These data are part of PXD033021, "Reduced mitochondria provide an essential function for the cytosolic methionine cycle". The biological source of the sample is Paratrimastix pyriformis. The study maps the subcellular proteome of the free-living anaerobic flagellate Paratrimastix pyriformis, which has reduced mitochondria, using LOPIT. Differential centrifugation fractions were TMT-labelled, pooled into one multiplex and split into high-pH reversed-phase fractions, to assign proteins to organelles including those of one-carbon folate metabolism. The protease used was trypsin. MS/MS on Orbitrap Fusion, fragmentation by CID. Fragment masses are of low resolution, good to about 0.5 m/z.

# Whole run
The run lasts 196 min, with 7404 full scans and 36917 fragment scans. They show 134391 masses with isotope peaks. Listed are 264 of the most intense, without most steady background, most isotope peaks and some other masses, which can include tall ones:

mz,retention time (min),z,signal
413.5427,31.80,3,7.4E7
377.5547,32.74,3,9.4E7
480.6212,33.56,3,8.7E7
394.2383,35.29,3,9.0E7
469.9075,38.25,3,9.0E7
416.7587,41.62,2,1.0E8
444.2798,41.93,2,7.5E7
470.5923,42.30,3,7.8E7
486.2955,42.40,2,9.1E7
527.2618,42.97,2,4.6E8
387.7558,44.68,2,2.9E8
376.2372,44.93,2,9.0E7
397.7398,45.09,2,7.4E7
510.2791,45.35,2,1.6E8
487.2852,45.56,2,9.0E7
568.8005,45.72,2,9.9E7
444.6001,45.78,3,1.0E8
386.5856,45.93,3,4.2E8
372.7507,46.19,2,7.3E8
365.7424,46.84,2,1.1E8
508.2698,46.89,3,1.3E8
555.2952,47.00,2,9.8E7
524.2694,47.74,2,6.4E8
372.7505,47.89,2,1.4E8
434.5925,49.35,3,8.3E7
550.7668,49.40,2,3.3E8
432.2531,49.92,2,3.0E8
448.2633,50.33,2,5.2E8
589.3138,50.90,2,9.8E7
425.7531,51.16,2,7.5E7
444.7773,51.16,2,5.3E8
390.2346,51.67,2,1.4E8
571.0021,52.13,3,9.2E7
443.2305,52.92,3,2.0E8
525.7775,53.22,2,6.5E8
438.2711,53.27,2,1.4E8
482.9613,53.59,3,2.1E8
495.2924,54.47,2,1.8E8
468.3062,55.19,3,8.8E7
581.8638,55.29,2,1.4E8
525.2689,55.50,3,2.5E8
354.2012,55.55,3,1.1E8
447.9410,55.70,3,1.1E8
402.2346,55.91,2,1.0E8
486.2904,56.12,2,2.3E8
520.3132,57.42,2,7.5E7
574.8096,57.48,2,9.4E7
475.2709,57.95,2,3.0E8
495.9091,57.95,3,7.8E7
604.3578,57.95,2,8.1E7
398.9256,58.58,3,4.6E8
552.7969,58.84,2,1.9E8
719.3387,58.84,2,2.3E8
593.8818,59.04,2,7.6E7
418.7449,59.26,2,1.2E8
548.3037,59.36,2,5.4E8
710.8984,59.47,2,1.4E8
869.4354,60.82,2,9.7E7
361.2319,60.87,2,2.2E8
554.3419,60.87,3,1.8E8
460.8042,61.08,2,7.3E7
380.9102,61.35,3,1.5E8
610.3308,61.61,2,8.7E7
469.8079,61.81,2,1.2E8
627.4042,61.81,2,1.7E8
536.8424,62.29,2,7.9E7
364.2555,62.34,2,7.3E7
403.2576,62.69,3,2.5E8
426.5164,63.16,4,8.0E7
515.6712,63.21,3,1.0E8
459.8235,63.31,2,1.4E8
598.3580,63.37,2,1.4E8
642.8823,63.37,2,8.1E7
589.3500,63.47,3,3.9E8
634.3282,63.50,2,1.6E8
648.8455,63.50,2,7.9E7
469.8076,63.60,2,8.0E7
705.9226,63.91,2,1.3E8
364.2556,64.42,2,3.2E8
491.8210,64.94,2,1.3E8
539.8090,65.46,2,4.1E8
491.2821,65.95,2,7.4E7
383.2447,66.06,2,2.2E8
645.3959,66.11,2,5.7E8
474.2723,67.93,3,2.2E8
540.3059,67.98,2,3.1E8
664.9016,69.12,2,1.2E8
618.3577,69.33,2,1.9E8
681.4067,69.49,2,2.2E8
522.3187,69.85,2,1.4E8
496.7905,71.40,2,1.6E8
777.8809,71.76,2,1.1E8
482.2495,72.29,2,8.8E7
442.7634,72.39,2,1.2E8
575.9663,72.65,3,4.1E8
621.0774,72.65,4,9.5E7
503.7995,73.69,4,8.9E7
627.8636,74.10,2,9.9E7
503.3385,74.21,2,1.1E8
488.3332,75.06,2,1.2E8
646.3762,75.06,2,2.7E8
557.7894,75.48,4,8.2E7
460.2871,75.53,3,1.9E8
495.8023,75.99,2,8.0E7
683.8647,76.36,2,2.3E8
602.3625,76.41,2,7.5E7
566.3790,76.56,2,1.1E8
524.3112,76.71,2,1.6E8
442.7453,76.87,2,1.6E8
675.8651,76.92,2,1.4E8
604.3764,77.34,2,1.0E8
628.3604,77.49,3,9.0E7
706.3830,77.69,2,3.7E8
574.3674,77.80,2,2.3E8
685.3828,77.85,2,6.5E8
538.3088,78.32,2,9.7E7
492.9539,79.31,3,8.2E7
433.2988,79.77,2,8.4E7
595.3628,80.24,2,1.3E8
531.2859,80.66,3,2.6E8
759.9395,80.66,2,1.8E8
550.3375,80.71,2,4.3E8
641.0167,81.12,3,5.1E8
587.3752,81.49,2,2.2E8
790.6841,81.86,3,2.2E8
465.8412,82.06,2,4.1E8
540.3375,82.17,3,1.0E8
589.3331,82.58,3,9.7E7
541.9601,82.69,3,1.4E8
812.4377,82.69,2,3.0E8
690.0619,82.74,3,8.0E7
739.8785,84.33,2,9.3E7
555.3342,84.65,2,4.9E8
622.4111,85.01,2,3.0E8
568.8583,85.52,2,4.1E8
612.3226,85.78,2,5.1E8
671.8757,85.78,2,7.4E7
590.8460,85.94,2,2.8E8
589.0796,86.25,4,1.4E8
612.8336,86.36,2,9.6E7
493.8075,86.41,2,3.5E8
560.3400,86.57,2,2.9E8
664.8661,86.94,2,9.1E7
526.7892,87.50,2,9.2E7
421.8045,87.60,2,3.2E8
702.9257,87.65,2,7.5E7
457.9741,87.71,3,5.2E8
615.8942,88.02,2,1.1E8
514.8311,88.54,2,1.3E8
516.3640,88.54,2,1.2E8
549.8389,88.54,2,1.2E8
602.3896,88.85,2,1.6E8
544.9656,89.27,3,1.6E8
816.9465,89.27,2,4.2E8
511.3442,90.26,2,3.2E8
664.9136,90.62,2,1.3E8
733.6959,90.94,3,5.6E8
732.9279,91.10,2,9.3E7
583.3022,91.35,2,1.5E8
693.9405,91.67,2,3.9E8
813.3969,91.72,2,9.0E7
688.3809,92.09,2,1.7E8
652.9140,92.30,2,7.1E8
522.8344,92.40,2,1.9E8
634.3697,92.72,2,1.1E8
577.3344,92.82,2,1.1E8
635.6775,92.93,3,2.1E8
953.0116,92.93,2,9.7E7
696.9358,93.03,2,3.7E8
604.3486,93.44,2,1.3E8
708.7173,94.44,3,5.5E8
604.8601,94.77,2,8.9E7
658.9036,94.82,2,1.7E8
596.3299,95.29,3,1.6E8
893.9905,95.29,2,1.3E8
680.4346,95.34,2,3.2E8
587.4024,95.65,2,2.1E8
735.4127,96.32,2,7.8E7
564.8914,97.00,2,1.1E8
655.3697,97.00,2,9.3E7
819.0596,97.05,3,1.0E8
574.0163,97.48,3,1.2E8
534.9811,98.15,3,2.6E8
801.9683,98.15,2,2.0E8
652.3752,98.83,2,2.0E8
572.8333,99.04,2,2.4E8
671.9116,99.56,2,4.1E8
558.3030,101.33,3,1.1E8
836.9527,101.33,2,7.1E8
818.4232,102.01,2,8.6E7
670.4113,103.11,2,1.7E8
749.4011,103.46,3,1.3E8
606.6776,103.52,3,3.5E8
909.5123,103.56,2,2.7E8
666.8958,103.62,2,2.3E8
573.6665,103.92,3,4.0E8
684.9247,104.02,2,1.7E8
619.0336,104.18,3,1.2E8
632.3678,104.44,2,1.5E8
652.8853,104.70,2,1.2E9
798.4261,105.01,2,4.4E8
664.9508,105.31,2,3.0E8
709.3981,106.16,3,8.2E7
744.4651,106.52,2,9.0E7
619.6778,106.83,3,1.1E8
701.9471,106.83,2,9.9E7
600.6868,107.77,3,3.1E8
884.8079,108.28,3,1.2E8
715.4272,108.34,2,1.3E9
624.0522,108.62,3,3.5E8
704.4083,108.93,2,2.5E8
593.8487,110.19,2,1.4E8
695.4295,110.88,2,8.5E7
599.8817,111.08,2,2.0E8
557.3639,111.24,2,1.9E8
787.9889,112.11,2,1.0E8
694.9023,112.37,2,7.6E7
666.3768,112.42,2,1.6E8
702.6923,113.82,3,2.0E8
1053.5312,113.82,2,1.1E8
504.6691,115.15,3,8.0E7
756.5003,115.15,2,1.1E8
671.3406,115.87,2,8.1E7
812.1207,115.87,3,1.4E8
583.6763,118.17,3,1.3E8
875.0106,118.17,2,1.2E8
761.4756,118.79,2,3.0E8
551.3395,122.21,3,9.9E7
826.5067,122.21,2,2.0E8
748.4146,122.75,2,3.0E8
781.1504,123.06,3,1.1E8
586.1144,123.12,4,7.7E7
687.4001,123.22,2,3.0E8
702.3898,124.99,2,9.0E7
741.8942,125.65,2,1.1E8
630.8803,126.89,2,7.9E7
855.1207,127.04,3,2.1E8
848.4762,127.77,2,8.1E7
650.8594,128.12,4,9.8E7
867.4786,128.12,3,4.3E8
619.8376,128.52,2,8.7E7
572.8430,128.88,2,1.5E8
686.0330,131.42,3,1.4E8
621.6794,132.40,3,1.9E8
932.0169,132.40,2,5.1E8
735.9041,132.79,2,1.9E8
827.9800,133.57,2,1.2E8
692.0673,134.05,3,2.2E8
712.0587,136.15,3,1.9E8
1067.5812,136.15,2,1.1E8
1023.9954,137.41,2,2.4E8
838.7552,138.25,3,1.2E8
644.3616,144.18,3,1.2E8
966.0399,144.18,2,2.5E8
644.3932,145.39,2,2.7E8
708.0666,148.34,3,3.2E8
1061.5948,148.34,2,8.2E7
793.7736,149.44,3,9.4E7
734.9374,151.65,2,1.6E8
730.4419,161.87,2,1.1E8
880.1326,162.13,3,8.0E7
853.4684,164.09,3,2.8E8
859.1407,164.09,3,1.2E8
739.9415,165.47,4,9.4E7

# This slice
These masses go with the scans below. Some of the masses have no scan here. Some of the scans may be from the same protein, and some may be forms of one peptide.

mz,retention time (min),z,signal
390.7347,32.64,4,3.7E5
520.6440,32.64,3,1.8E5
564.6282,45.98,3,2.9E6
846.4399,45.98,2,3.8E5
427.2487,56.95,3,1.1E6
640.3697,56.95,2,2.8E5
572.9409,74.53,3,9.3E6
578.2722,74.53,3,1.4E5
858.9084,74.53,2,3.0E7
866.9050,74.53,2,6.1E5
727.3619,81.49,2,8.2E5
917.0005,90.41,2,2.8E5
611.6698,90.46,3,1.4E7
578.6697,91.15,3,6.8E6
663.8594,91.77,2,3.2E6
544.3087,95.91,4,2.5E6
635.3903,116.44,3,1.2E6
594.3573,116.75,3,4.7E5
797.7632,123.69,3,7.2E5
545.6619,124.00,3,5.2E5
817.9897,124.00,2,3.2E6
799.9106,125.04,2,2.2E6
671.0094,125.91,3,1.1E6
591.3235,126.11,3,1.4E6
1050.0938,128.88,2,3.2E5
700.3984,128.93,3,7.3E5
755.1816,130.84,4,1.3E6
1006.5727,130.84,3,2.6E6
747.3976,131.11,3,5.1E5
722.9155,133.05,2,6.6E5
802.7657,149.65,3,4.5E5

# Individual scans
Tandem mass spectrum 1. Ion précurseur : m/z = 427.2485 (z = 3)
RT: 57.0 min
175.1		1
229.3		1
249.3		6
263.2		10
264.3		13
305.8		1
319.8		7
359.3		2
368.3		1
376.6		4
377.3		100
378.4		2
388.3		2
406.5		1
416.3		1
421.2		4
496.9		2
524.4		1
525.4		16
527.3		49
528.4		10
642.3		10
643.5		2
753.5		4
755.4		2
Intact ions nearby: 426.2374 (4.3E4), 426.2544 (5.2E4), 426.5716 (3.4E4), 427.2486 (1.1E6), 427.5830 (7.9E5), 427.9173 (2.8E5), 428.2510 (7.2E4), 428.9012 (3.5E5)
Peak identities:
- 377.3: b5(2+)
- 527.3: y5
- 525.4: b3
- 264.3: y5(2+)
- 642.3: y6
- 528.4: y5 13C
- 263.2: b3(2+)
- 319.8: b4(2+)
- 753.5: b5
- 421.2: parent-18(3+)
- 496.9: b8(2+)
- 643.5: y6 13C
- 755.4: y7
- 359.3: y3
- 175.1: y1
Putative peptide: [TMT6plex]-ASHLDPAALR
Confidence: 99%

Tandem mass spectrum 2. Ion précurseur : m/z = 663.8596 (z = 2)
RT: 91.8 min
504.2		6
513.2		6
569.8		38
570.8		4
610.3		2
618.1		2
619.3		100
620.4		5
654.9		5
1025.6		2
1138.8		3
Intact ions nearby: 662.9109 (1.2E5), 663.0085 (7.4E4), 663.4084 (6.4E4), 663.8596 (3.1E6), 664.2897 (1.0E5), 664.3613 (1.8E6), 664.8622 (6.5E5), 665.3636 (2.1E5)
Peak identities:
- 513.2: y6-18
- 504.2: b2-17
- 654.9: parent-18(2+)
- 1138.8: b9
- 1025.6: b8
Putative peptide: [TMT6plex]-YQSSTASALVA
Confidence: 60%

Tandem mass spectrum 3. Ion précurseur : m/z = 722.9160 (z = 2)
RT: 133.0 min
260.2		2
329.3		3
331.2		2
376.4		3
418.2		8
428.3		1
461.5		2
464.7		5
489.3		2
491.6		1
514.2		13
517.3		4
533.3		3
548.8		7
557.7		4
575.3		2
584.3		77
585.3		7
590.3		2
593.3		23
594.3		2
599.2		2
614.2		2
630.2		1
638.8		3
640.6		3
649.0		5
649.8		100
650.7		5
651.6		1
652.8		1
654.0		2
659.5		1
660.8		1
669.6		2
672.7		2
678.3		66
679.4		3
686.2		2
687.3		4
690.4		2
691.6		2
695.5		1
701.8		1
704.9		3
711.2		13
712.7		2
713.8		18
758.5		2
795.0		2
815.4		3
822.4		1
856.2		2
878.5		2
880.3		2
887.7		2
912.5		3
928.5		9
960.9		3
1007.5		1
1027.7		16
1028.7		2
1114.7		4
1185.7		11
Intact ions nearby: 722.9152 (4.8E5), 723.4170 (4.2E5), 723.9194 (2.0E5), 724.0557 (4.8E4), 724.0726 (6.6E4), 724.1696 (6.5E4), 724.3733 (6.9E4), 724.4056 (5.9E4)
Peak identities:
- 713.8: parent-18(2+)
- 1027.7: b9
- 1185.7: b11
- 928.5: b8
- 418.2: y5
- 517.3: y6
- 533.3: b3
- 912.5: y11
- 815.4: b7
- 1028.7: b9 13C
- 260.2: y3
Putative peptide: [TMT6plex]-TTTGPAGLVSALGA
Confidence: 90%

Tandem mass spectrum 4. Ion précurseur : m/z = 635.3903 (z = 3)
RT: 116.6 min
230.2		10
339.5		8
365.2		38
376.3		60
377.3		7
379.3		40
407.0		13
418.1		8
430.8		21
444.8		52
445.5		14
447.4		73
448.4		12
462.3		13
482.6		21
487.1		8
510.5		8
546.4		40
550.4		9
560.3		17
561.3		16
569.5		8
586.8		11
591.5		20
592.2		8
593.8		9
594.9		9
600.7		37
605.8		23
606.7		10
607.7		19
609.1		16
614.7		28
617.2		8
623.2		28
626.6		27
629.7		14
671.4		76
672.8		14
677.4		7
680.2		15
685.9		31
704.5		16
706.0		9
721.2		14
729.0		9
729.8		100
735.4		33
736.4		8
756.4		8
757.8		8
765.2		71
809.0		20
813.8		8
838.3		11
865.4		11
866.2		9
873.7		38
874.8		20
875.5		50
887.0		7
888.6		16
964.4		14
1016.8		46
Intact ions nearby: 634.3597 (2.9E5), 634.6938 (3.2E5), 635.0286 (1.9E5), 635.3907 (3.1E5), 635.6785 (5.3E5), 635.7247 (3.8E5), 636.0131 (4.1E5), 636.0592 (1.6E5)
Peak identities:
- 444.8: b4(2+)
- 1016.8: y9
- 379.3: b3(2+)
- 600.7: b7(2+)
- 735.4: b10(2+)
- 685.9: b9(2+)
- 591.5: y5
- 809.0: b11(2+)
- 888.6: b4
- 704.5: y6
- 629.7: parent-18(3+)
- 865.4: b12(2+)
- 418.1: y3-17
Putative peptide: [TMT6plex]-K[TMT6plex]GLMPSQIGVFLR
Confidence: 99%

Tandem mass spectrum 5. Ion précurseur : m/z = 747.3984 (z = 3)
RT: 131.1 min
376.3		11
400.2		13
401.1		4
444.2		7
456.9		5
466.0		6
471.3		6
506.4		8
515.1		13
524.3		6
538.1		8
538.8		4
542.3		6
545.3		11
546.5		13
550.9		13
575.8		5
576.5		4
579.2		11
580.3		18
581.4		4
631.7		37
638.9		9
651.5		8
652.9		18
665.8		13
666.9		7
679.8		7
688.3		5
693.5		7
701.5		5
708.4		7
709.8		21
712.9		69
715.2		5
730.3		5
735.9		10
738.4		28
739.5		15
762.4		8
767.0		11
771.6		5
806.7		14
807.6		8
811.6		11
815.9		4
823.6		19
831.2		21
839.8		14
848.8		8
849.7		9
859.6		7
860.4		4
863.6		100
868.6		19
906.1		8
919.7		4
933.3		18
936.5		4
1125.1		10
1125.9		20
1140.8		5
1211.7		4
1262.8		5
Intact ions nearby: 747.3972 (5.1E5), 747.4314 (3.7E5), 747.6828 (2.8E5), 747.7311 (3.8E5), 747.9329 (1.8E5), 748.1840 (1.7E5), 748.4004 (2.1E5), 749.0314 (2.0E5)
Peak identities:
- 709.8: b11(2+)
- 831.2: b13(2+)
- 823.6: y5
- 652.9: b10(2+)
- 933.3: b15(2+)
- 580.3: y3
- 550.9: b8(2+)
- 545.3: b3
- 579.2: b9(2+)
- 376.3: y1
- 767.0: b12(2+)
- 906.1: y14(2+)
- 848.8: y13(2+)
- 708.4: y4
- 859.6: b14(2+)
- 466.0: b6(2+)
- 1140.8: y8
- 936.5: y6
- 581.4: y3 13C
- 1211.7: y9
Putative peptide: [TMT6plex]-EADFHTVAGFLDQGFK[TMT6plex]
Confidence: 99%

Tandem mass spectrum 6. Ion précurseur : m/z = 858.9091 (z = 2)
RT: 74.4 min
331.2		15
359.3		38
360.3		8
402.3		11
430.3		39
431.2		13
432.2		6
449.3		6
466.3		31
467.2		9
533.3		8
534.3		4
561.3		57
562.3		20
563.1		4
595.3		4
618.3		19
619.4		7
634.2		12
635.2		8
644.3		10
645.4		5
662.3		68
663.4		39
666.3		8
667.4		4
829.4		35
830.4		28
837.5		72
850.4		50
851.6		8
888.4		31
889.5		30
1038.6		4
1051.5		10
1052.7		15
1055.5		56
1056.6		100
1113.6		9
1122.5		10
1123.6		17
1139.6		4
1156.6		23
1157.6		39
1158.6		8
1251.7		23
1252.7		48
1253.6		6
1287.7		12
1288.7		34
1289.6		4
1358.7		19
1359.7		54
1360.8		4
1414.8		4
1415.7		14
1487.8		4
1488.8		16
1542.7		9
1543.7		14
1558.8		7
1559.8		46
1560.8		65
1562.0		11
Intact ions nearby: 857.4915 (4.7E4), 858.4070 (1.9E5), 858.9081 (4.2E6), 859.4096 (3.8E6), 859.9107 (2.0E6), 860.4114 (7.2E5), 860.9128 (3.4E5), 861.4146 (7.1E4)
Peak identities:
- 662.3: b4
- 561.3: b3
- 1055.5: y8
- 663.4: b4 13C
- 430.3: b2
- 359.3: b1
- 829.4: y6
- 888.4: b6
- 466.3: y3
- 1251.7: b9
- 1156.6: y9
- 562.3: b3 13C
- 1358.7: y11
- 331.2: a1
- 431.2: b2 13C
- 1287.7: y10
- 402.3: a2
- 1122.5: b8
- 644.3: b4-18 or y10(2+)
- 1051.5: b7
- 467.2: y3 13C
- 1542.7: b11
- 666.3: y5
- 533.3: a3
- 360.3: b1 13C
- 449.3: y3-17
- 595.3: y4
- 1139.6: y9-17
- 1414.8: b10
- 667.4: y5 13C
- 1038.6: y8-17
Putative peptide: [TMT6plex]-EAMTPEYAEYQR
Confidence: 99%

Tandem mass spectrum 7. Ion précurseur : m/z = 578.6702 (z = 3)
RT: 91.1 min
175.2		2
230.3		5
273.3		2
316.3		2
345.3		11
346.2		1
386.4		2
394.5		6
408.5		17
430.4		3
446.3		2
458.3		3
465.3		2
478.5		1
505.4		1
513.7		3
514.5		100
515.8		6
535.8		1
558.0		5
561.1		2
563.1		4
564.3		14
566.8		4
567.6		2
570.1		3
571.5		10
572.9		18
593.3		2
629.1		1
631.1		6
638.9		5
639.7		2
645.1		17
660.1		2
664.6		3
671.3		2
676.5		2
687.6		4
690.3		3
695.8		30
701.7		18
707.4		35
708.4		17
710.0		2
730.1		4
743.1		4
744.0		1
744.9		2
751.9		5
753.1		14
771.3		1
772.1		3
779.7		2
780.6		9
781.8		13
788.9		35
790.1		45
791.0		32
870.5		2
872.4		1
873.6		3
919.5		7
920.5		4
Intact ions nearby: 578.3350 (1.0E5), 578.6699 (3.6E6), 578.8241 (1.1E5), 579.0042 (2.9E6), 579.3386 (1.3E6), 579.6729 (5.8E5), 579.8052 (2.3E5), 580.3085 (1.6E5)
Peak identities:
- 514.5: b5(2+)
- 707.4: y6
- 695.8: y10(2+)
- 572.9: parent-18(3+)
- 701.7: b8(2+)
- 708.4: y6 13C
- 645.1: b7(2+)
- 408.5: b3(2+)
- 345.3: b1
- 571.5: b6(2+)
- 780.6: b10(2+)
- 919.5: y8
- 638.9: y9(2+)
- 751.9: b9(2+)
- 920.5: y8 13C
- 458.3: b2
- 430.4: a2
Putative peptide: [TMT6plex]-DIK[TMT6plex]PDNFLTGR
Confidence: 99%

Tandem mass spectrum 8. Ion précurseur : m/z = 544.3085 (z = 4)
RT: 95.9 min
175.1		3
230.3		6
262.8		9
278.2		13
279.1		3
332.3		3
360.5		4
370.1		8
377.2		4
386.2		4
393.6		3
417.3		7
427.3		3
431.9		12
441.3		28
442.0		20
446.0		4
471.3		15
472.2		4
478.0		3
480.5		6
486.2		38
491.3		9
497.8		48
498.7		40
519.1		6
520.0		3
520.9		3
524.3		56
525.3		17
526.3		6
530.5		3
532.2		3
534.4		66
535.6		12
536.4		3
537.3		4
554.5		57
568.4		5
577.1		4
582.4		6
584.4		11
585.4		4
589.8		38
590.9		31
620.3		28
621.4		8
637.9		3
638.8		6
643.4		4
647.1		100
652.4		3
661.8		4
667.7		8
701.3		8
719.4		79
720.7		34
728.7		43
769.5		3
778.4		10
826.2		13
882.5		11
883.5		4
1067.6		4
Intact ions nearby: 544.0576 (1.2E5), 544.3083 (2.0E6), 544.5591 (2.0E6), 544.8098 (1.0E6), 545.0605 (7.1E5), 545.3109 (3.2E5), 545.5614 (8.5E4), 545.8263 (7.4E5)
Peak identities:
- 647.1: y9(2+)
- 719.4: b4
- 534.4: b7(2+)
- 554.5: y7(2+)
- 524.3: y4
- 497.8: y6(2+)
- 728.7: y10(2+)
- 486.2: y10(3+)
- 589.8: y8(2+)
- 441.3: y5(2+)
- 620.3: b3
- 525.3: y4 13C
- 826.2: b10(2+)
- 431.9: y9(3+)
- 882.5: b5
- 778.4: y11(2+)
- 491.3: b2
- 262.8: y4(2+)
- 701.3: b4-18
- 370.1: y7(3+)
- 667.7: b13(3+)
- 621.4: b3 13C
- 1067.6: b7
- 883.5: b5 13C
- 175.1: y1
- 427.3: y3
Putative peptide: [TMT6plex]-NFEVYNALLK[TMT6plex]PHDR
Confidence: 99%

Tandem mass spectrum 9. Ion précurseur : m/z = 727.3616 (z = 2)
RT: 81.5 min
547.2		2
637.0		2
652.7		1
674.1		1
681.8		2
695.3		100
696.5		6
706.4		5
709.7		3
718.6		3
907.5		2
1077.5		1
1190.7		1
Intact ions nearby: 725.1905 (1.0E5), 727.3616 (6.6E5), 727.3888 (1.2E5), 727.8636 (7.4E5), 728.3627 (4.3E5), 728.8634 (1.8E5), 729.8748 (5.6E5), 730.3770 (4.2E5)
Peak identities:
- 718.6: parent-18(2+)
- 547.2: y4
- 907.5: b6
Putative peptide: [TMT6plex]-M[Oxidation]GC[Carbamidomethyl]AIEVLC[Carbamidomethyl]R
Confidence: 60%

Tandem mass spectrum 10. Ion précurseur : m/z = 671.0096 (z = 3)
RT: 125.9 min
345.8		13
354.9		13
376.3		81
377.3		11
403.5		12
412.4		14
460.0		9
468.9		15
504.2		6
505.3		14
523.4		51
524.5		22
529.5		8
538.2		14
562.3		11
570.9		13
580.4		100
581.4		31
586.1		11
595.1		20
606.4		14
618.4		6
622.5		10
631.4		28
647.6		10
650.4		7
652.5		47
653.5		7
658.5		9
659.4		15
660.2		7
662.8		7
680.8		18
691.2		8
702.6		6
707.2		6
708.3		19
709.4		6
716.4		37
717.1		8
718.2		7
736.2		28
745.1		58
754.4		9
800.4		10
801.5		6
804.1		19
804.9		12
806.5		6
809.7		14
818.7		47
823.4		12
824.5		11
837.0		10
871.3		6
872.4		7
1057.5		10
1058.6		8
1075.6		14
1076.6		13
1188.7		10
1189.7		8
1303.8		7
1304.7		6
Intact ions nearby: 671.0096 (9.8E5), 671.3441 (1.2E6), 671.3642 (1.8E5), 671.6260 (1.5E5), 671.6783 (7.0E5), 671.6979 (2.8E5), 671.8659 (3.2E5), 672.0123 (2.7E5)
Compared with scan 5, this peptide measures about 229.17 Da lighter. Shared peaks include that scan's y1, y3 and y5. Shifted by that mass, divided by the ion's charge: scan 5's b10(2+) to 538.2, b11(2+) to 595.1, b12(2+) to 652.5, b13(2+) to 716.4, b14(2+) to 745.1.
Peak identities:
- 580.4: y3
- 376.3: y1
- 745.1: b14(2+)
- 523.4: y2
- 652.5: b12(2+)
- 818.7: b15(2+)
- 716.4: b13(2+)
- 581.4: y3 13C
- 524.5: y2 13C
- 595.1: b11(2+)
- 468.9: y6(2+)
- 1075.6: b10
- 505.3: y2-18
- 412.4: y5(2+)
- 538.2: b10(2+)
- 606.4: y9(2+)
- 570.9: y8(2+)
- 354.9: y4(2+)
- 823.4: y5
- 377.3: y1 13C
- 800.4: b7
- 1188.7: b11
- 1057.5: b10-18
- 1189.7: b11 13C
- 1058.6: b10-18 13C
- 529.5: b10-18(2+)
- 1303.8: b12
- 806.5: y5-17
- 801.5: b7 13C
- 1304.7: b12 13C
Putative peptide: EADFHTVAGFLDQGFK[TMT6plex]
Confidence: 99%

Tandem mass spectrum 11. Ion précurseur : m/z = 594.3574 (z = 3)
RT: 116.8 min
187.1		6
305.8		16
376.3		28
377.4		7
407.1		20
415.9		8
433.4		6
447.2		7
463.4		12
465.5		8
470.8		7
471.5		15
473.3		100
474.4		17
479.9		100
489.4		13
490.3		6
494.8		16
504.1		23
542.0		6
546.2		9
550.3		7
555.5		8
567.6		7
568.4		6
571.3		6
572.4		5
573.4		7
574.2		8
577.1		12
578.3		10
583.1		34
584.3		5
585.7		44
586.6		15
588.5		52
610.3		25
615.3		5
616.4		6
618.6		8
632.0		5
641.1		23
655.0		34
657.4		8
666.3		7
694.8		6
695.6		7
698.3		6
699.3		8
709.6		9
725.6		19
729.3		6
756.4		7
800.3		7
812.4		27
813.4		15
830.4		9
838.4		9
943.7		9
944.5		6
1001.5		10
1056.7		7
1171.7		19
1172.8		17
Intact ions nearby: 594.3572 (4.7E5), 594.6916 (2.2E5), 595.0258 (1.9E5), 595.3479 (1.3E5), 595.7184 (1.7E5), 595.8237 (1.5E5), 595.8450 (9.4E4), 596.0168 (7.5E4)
Peak identities:
- 479.9: y11(3+)
- 473.3: y2
- 588.5: parent-18(3+)
- 583.1: y8(2+)
- 655.0: b10(2+)
- 376.3: y1
- 610.3: y3
- 407.1: b6-18(2+)
- 1171.7: b9
- 725.6: y4
- 474.4: y2 13C
- 1172.8: b9 13C
- 305.8: y3(2+)
- 463.4: b7-18(2+)
- 943.7: b7
- 830.4: b6
- 838.4: y5
- 415.9: b6(2+)
- 377.4: y1 13C
- 1056.7: b8
- 616.4: b4
- 944.5: b7 13C
Putative peptide: [TMT6plex]-DASLLTLIDHPK[TMT6plex]
Confidence: 99%

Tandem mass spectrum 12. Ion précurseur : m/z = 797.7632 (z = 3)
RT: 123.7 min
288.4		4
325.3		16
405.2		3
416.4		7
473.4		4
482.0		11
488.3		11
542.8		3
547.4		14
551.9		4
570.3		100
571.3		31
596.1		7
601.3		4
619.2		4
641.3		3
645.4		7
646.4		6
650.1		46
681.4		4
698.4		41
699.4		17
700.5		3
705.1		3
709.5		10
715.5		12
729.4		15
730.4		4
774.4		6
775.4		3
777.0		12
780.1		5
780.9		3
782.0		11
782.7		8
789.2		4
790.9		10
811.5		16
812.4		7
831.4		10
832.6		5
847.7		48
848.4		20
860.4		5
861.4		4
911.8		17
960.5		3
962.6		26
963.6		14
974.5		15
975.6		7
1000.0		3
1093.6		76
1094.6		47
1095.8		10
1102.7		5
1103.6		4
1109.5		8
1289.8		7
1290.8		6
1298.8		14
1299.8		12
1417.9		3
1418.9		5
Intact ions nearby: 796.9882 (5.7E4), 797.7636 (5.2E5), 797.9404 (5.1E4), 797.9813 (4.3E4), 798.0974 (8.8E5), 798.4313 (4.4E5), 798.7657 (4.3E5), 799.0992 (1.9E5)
Peak identities:
- 570.3: y5
- 1093.6: b8
- 847.7: b13(2+)
- 1094.6: b8 13C
- 650.1: y11(2+)
- 698.4: y6
- 571.3: y5 13C
- 962.6: b7
- 911.8: b14(2+)
- 699.4: y6 13C
- 811.5: y7
- 974.5: y8
- 1298.8: y11
- 547.4: b8(2+)
- 963.6: b7 13C
- 715.5: y12(2+)
- 1299.8: y11 13C
- 782.0: b12-18(2+)
- 482.0: b7(2+)
- 709.5: b11(2+)
- 790.9: b12(2+)
- 831.4: b6
- 1109.5: b18(2+)
- 645.4: b10(2+)
- 812.4: y7 13C
- 975.6: y8 13C
- 774.4: b5
- 1102.7: y9
- 551.9: y9(2+)
- 601.3: y10(2+)
- 681.4: y6-17
- 1103.6: y9 13C
- 473.4: y4
- 775.4: b5 13C
Putative peptide: [TMT6plex]-ITTTQGMMPVQYIQPGQIR
Confidence: 99%

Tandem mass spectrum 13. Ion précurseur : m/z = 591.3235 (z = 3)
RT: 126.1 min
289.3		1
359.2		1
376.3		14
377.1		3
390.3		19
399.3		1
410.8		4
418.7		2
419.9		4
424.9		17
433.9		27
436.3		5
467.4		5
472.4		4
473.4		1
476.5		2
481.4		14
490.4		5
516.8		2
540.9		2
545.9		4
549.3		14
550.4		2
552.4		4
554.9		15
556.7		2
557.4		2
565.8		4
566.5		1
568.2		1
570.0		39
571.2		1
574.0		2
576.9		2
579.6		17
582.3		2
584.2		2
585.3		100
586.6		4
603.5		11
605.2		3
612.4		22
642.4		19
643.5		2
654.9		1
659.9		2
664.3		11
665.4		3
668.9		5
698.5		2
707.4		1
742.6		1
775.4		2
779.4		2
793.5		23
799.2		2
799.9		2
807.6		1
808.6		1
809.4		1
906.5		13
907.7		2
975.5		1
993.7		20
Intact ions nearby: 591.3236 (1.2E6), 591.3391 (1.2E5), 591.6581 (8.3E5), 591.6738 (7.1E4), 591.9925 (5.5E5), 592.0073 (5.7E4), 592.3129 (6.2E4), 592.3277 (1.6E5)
Peak identities:
- 433.9: b6(2+)
- 793.5: y6
- 612.4: b9(2+)
- 993.7: y8
- 642.4: b4
- 390.3: b5(2+)
- 424.9: b6-18(2+)
- 554.9: b8(2+)
- 549.3: y4
- 481.4: b7-18(2+)
- 906.5: y7
- 664.3: y5
- 603.5: b9-18(2+)
- 436.3: y3
- 490.4: b7(2+)
- 668.9: b10(2+)
- 545.9: b8-18(2+)
- 472.4: b2
- 565.8: y9(2+)
- 665.4: y5 13C
- 779.4: b5
- 643.5: b4 13C
- 550.4: y4 13C
- 907.7: y7 13C
- 473.4: b2 13C
Putative peptide: [TMT6plex]-ELLGHSLEDLFNR
Confidence: 99%

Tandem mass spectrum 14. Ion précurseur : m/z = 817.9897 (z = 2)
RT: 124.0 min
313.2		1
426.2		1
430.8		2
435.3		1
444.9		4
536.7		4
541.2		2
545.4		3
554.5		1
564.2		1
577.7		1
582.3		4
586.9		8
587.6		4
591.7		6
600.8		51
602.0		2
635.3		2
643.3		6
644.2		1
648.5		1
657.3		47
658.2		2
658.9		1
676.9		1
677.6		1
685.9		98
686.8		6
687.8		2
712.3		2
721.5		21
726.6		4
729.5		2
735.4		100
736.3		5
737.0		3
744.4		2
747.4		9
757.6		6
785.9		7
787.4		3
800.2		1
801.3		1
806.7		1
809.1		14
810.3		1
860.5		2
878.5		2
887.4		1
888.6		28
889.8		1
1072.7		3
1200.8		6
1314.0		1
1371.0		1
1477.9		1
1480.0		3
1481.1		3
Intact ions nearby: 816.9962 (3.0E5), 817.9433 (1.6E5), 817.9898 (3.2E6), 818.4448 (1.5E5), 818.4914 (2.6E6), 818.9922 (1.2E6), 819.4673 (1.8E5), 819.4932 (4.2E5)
Against scan 4, the neutral mass is about 269.18 Da lighter. The peaks in common include that scan's b4, b7(2+), b9(2+) and b10(2+). Shifted by that mass: that scan's y6 to 435.3 (y4 here), y9 to 747.4 (y7 here).
Peak identities:
- 735.4: b10(2+)
- 685.9: b9(2+)
- 600.8: b7(2+)
- 657.3: b8(2+)
- 888.6: b4
- 809.1: parent-18(2+)
- 747.4: y7
- 1200.8: b7
- 757.6: b3
- 1072.7: b6
- 545.4: y5-18
- 729.5: y7-18
- 435.3: y4
Putative peptide: [TMT6plex]-K[TMT6plex]GLMPSQIGVF
Confidence: 99%

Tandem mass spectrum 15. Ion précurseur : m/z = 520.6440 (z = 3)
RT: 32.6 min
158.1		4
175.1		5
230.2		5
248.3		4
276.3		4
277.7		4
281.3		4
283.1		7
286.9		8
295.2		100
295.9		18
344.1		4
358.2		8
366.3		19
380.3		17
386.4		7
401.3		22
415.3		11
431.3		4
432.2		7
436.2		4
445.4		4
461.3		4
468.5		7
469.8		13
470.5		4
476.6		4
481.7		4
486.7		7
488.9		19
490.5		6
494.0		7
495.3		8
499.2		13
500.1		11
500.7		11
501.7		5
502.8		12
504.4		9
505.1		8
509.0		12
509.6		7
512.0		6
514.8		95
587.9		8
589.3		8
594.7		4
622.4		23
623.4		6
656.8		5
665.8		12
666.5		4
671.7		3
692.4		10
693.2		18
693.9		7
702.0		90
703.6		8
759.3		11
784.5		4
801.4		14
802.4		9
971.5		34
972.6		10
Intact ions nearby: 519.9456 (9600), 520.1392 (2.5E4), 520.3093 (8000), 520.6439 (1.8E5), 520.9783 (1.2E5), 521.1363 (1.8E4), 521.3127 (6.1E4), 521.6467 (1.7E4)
Peak identities:
- 295.2: y3(2+)
- 971.5: b7
- 622.4: b4
- 401.3: y5(2+)
- 693.2: b9(2+)
- 380.3: b5(2+)
- 801.4: y5
- 469.8: y6(2+)
- 759.3: b5
- 972.6: b7 13C
- 802.4: y5 13C
- 505.1: b3-18
- 589.3: y3
- 587.9: y8(2+)
- 495.3: a3
- 358.2: a2
- 623.4: b4 13C
- 175.1: y1
Putative peptide: [TMT6plex]-GVHVHPDGK[TMT6plex]R
Confidence: 99%

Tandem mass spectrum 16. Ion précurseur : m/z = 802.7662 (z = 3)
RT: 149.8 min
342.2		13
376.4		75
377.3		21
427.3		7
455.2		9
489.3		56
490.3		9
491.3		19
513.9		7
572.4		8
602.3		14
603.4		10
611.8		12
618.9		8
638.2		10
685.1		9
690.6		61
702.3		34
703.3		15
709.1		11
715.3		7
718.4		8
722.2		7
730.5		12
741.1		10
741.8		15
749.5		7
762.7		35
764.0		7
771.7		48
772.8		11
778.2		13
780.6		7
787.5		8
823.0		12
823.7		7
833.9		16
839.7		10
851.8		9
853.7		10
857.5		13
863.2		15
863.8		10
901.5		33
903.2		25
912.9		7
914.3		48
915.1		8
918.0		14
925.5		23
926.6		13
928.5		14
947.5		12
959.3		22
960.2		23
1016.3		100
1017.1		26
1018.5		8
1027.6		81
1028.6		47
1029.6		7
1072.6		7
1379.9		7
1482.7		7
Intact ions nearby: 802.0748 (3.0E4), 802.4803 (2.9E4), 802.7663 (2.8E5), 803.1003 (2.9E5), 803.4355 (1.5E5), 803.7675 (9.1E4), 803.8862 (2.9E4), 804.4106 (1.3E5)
Peak identities:
- 1016.3: b16(2+)
- 1027.6: b8
- 376.4: y1
- 690.6: y9(2+)
- 489.3: y2
- 1028.6: b8 13C
- 762.7: y4
- 702.3: b5
- 903.2: b14(2+)
- 925.5: y5
- 377.3: y1 13C
- 703.3: b5 13C
- 741.8: b12(2+)
- 602.3: y3
- 928.5: b7
- 926.6: y5 13C
- 823.0: b13(2+)
- 685.1: b11(2+)
- 490.3: y2 13C
- 1379.9: y9
Putative peptide: [TMT6plex]-VNGMAPEVPEDIYC[Carbamidomethyl]LIK[TMT6plex]
Confidence: 99%

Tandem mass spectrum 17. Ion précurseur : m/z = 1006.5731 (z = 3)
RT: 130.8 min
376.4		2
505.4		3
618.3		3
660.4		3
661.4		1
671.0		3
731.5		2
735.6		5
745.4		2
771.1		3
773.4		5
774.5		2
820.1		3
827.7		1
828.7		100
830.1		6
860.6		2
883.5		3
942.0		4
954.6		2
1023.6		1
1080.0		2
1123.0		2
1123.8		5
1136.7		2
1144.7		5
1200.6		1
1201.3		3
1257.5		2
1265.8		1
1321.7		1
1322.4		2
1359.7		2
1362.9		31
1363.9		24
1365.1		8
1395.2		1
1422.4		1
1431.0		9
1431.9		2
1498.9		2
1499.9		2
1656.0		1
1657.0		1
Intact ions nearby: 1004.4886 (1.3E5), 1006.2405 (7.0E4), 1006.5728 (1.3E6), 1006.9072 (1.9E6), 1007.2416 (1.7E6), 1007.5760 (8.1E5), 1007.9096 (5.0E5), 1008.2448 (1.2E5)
Peak identities:
- 828.7: b12(2+)
- 1362.9: y9
- 1363.9: y9 13C
- 735.6: b10(2+)
- 773.4: b6
- 942.0: b14(2+)
- 671.0: b9(2+)
- 771.1: b11(2+)
- 505.4: y2
- 660.4: b5
- 618.3: y3
- 1123.0: y15(2+)
- 1359.7: y20(2+)
- 1257.5: b19(2+)
- 774.5: b6 13C
- 1656.0: b12
- 1657.0: b12 13C
- 661.4: b5 13C
Putative peptide: [TMT6plex]-ASTGNIPLK[TMT6plex]EADPELYEIIEK[TMT6plex]
Confidence: 99%

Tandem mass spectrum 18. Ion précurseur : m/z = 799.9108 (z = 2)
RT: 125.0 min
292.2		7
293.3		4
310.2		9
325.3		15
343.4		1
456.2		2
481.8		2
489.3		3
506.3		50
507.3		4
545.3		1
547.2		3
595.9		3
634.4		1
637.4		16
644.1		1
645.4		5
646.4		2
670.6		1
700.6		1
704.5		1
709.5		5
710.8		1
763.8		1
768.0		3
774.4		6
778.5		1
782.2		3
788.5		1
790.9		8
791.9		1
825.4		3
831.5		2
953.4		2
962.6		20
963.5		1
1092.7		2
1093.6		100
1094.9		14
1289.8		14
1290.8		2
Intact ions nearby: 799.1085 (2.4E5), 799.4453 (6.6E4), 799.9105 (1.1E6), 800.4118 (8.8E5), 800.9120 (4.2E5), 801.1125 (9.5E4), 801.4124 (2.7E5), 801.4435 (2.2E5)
Compared with scan 12, the neutral mass is about 792.46 Da lighter. Shared peaks include that scan's b5, b6, b7 and b8. Moved by the same mass: scan 12's y9 to 310.2 (y2 here), y11 to 506.3 (y4 here).
Peak identities:
- 1093.6: b8
- 506.3: y4
- 962.6: b7
- 637.4: y5
- 1289.8: b10
- 310.2: y2
- 790.9: parent-18(2+)
- 292.2: y2-18
- 774.4: b5
- 507.3: y4 13C
- 489.3: y4-17
- 825.4: y7
- 831.5: b6
- 1290.8: b10 13C
- 963.5: b7 13C
Putative peptide: [TMT6plex]-ITTTQGMMPVQY
Confidence: 99%

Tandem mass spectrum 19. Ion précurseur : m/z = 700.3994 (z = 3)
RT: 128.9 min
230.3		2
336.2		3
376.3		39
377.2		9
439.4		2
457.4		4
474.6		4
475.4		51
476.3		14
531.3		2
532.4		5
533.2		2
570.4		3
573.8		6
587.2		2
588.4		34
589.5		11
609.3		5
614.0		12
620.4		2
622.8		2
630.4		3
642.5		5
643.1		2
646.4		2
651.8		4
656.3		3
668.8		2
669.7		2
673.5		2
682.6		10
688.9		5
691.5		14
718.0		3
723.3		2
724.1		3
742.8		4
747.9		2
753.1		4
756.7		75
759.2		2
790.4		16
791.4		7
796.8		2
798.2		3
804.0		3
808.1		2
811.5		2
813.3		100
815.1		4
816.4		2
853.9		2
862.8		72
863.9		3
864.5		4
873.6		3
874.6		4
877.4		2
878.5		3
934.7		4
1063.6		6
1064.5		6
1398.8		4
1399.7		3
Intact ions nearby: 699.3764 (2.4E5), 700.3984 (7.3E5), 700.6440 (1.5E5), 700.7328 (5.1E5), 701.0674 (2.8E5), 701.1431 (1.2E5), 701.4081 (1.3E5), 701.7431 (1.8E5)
Peak identities:
- 813.3: b13(2+)
- 756.7: b12(2+)
- 862.8: b14(2+)
- 475.4: y2
- 376.3: y1
- 588.4: y3
- 790.4: b5
- 476.3: y2 13C
- 691.5: b4
- 614.0: b9(2+)
- 589.5: y3 13C
- 377.2: y1 13C
- 791.4: b5 13C
- 1063.6: b8
- 642.5: b10(2+)
- 532.4: b8(2+)
- 934.7: b7
- 1398.8: b11
- 457.4: y2-18
- 1399.7: b11 13C
- 873.6: y6
- 570.4: y3-18
- 804.0: b13-18(2+)
- 877.4: b6
- 620.4: b3
Putative peptide: [TMT6plex]-IYNAVSGEYGDILVK[TMT6plex]
Confidence: 99%

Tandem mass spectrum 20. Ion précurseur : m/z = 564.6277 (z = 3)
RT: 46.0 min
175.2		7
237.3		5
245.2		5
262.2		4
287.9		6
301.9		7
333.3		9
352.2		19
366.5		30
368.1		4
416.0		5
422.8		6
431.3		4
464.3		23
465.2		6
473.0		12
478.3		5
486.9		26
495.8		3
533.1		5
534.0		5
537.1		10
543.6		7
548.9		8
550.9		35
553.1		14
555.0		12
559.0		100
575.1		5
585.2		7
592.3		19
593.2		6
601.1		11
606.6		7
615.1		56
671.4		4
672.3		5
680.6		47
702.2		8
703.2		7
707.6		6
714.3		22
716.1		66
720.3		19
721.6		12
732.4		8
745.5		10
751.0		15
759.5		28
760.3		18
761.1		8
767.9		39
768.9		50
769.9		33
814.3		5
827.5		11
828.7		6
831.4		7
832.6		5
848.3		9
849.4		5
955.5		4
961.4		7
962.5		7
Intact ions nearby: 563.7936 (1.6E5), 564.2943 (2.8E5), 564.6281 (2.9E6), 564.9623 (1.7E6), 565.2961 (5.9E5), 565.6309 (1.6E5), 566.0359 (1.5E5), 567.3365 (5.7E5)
Peak identities:
- 559.0: parent-18(3+)
- 716.1: b10(2+)
- 615.1: b8(2+)
- 680.6: b9(2+)
- 550.9: b7(2+)
- 366.5: b4(2+)
- 759.5: b11(2+)
- 486.9: b6(2+)
- 464.3: y4
- 714.3: b4-17
- 592.3: y5
- 720.3: y6
- 827.5: b5-17
- 848.3: y7
- 333.3: y3
- 961.4: y8
- 175.2: y1
- 465.2: y4 13C
- 422.8: b5(2+)
- 593.2: y5 13C
- 245.2: y2-17
- 849.4: y7 13C
- 262.2: y2
Putative peptide: [TMT6plex]-SREELQQQMASR
Confidence: 99%

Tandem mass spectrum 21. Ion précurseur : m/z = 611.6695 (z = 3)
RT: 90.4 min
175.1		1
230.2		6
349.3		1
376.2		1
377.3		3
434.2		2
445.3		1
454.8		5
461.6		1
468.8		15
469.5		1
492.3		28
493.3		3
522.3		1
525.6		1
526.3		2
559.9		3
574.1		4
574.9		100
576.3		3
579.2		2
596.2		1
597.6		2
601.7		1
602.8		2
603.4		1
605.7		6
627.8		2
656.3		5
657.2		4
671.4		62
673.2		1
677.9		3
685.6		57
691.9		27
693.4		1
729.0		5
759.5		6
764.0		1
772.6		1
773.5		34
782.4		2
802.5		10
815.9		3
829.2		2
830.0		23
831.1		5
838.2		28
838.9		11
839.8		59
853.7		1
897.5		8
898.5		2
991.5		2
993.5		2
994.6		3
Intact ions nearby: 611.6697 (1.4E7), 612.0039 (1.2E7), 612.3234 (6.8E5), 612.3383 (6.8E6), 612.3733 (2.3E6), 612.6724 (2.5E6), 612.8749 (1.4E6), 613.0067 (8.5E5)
Peak identities:
- 574.9: b6(2+)
- 671.4: y9(2+)
- 685.6: y5
- 773.5: b9(2+)
- 492.3: b2
- 691.9: b8(2+)
- 830.0: b10(2+)
- 468.8: b4(2+)
- 897.5: y7
- 656.3: b7(2+)
- 729.0: y10(2+)
- 377.3: b1
- 493.3: b2 13C
- 579.2: b3
- 627.8: y8(2+)
- 898.5: y7 13C
Putative peptide: [TMT6plex]-FDSK[TMT6plex]PDYAYLR
Confidence: 99%

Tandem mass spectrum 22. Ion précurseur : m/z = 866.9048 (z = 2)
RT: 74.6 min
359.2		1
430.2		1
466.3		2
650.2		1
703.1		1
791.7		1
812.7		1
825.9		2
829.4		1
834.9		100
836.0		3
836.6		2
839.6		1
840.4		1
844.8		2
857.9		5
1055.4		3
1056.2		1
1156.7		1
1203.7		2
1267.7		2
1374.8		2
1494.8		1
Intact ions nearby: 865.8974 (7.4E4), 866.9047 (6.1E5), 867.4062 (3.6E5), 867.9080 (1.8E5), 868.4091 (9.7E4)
Relative to scan 6, this peptide measures about 15.99 Da heavier. Recurring here: scan 6's y3 and y8. Moved by the same mass: scan 6's b9 to 1267.7.
Peak identities:
- 857.9: parent-18(2+)
- 1055.4: y8
- 1267.7: b9
- 466.3: y3
Putative peptide: [TMT6plex]-EAM[Oxidation]TPEYAEYQR
Confidence: 90%

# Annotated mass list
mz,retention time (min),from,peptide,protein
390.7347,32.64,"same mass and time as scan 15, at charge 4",[TMT6plex]-GVHVHPDGK[TMT6plex]R,Serine hydroxymethyltransferase (M4QUY1)
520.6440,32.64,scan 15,[TMT6plex]-GVHVHPDGK[TMT6plex]R,Serine hydroxymethyltransferase (M4QUY1)
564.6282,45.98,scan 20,[TMT6plex]-SREELQQQMASR,Protein ZIP4 homolog (A0ABQ8ULQ6)
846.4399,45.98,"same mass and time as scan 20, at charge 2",[TMT6plex]-SREELQQQMASR,Protein ZIP4 homolog (A0ABQ8ULQ6)
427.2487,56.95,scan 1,[TMT6plex]-ASHLDPAALR,Component of dynein regulatory complex (A0ABQ8UIJ5)
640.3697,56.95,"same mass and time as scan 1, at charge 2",[TMT6plex]-ASHLDPAALR,Component of dynein regulatory complex (A0ABQ8UIJ5)
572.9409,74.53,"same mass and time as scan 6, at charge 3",[TMT6plex]-EAMTPEYAEYQR,Serine hydroxymethyltransferase (M4QUY1)
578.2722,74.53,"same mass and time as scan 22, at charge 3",[TMT6plex]-EAM[Oxidation]TPEYAEYQR,Serine hydroxymethyltransferase (M4QUY1)
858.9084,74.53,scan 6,[TMT6plex]-EAMTPEYAEYQR,Serine hydroxymethyltransferase (M4QUY1)
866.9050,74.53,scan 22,[TMT6plex]-EAM[Oxidation]TPEYAEYQR,Serine hydroxymethyltransferase (M4QUY1)
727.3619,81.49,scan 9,[TMT6plex]-M[Oxidation]GC[Carbamidomethyl]AIEVLC[Carbamidomethyl]R (uncertain),"non-specific serine/threonine protein kinase (A0ABQ8U8H0), if the peptide is right"
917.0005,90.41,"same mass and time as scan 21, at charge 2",[TMT6plex]-FDSK[TMT6plex]PDYAYLR,non-specific serine/threonine protein kinase (A0ABQ8U8H0)
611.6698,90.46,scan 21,[TMT6plex]-FDSK[TMT6plex]PDYAYLR,non-specific serine/threonine protein kinase (A0ABQ8U8H0)
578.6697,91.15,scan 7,[TMT6plex]-DIK[TMT6plex]PDNFLTGR,non-specific serine/threonine protein kinase (A0ABQ8U8H0)
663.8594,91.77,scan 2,[TMT6plex]-YQSSTASALVA (uncertain),"40S ribosomal protein S13 (A0ABQ8V238), if the peptide is right"
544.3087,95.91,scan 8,[TMT6plex]-NFEVYNALLK[TMT6plex]PHDR,Serine hydroxymethyltransferase (M4QUY1)
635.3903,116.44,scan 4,[TMT6plex]-K[TMT6plex]GLMPSQIGVFLR,40S ribosomal protein S13 (A0ABQ8V238)
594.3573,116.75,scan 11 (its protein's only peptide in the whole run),[TMT6plex]-DASLLTLIDHPK[TMT6plex],LIMR family protein (A0ABQ8UXY3) (rests on one peptide)
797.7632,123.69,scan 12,[TMT6plex]-ITTTQGMMPVQYIQPGQIR,Saposin B-type domain-containing protein (A0ABQ8UW07)
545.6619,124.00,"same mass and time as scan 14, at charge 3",[TMT6plex]-K[TMT6plex]GLMPSQIGVF,40S ribosomal protein S13 (A0ABQ8V238)
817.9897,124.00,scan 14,[TMT6plex]-K[TMT6plex]GLMPSQIGVF,40S ribosomal protein S13 (A0ABQ8V238)
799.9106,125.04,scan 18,[TMT6plex]-ITTTQGMMPVQY,Saposin B-type domain-containing protein (A0ABQ8UW07)
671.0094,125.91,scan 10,EADFHTVAGFLDQGFK[TMT6plex],Serine hydroxymethyltransferase (M4QUY1)
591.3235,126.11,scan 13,[TMT6plex]-ELLGHSLEDLFNR,non-specific serine/threonine protein kinase (A0ABQ8U8H0)
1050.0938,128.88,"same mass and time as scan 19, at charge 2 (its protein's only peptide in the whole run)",[TMT6plex]-IYNAVSGEYGDILVK[TMT6plex],Histone H3 methyltransferase complex and RNA cleavage factor II complex (A0ABQ8UNM3) (rests on one peptide)
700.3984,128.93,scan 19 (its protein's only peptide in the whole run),[TMT6plex]-IYNAVSGEYGDILVK[TMT6plex],Histone H3 methyltransferase complex and RNA cleavage factor II complex (A0ABQ8UNM3) (rests on one peptide)
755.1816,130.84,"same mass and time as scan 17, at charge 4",[TMT6plex]-ASTGNIPLK[TMT6plex]EADPELYEIIEK[TMT6plex],Serine hydroxymethyltransferase (M4QUY1)
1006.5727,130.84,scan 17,[TMT6plex]-ASTGNIPLK[TMT6plex]EADPELYEIIEK[TMT6plex],Serine hydroxymethyltransferase (M4QUY1)
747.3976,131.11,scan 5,[TMT6plex]-EADFHTVAGFLDQGFK[TMT6plex],Serine hydroxymethyltransferase (M4QUY1)
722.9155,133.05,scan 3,[TMT6plex]-TTTGPAGLVSALGA,Component of dynein regulatory complex (A0ABQ8UIJ5)
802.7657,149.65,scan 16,[TMT6plex]-VNGMAPEVPEDIYC[Carbamidomethyl]LIK[TMT6plex],40S ribosomal protein S13 (A0ABQ8V238)

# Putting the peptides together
- Scans 1 and 3: 2 peptides of Component of dynein regulatory complex (PAPYR_5113, A0ABQ8UIJ5). These scans cover residues 521-530 and 591-604 of its 604 residues.
- Scans 4, 14 and 16: 3 peptides of 40S ribosomal protein S13 (PAPYR_401, A0ABQ8V238). These scans cover residues 43-55 and 77-93 of its 151 residues. Scan 2 may belong here too.
- Scans 5, 6, 8, 10, 15, 17 and 22: 5 peptides of Serine hydroxymethyltransferase (PAPYR_1430, M4QUY1). These scans cover residues 17-37, 122-135, 270-279, 316-327 and 413-428 of its 477 residues.
- Scans 7, 13 and 21: 3 peptides of non-specific serine/threonine protein kinase (PAPYR_9415, A0ABQ8U8H0). These scans cover residues 130-142, 175-185 and 307-317 of its 498 residues. Scan 9 may belong here too.
- Scans 12 and 18: 2 peptides of Saposin B-type domain-containing protein (PAPYR_2130, A0ABQ8UW07). These scans cover residues 225-243 of its 380 residues.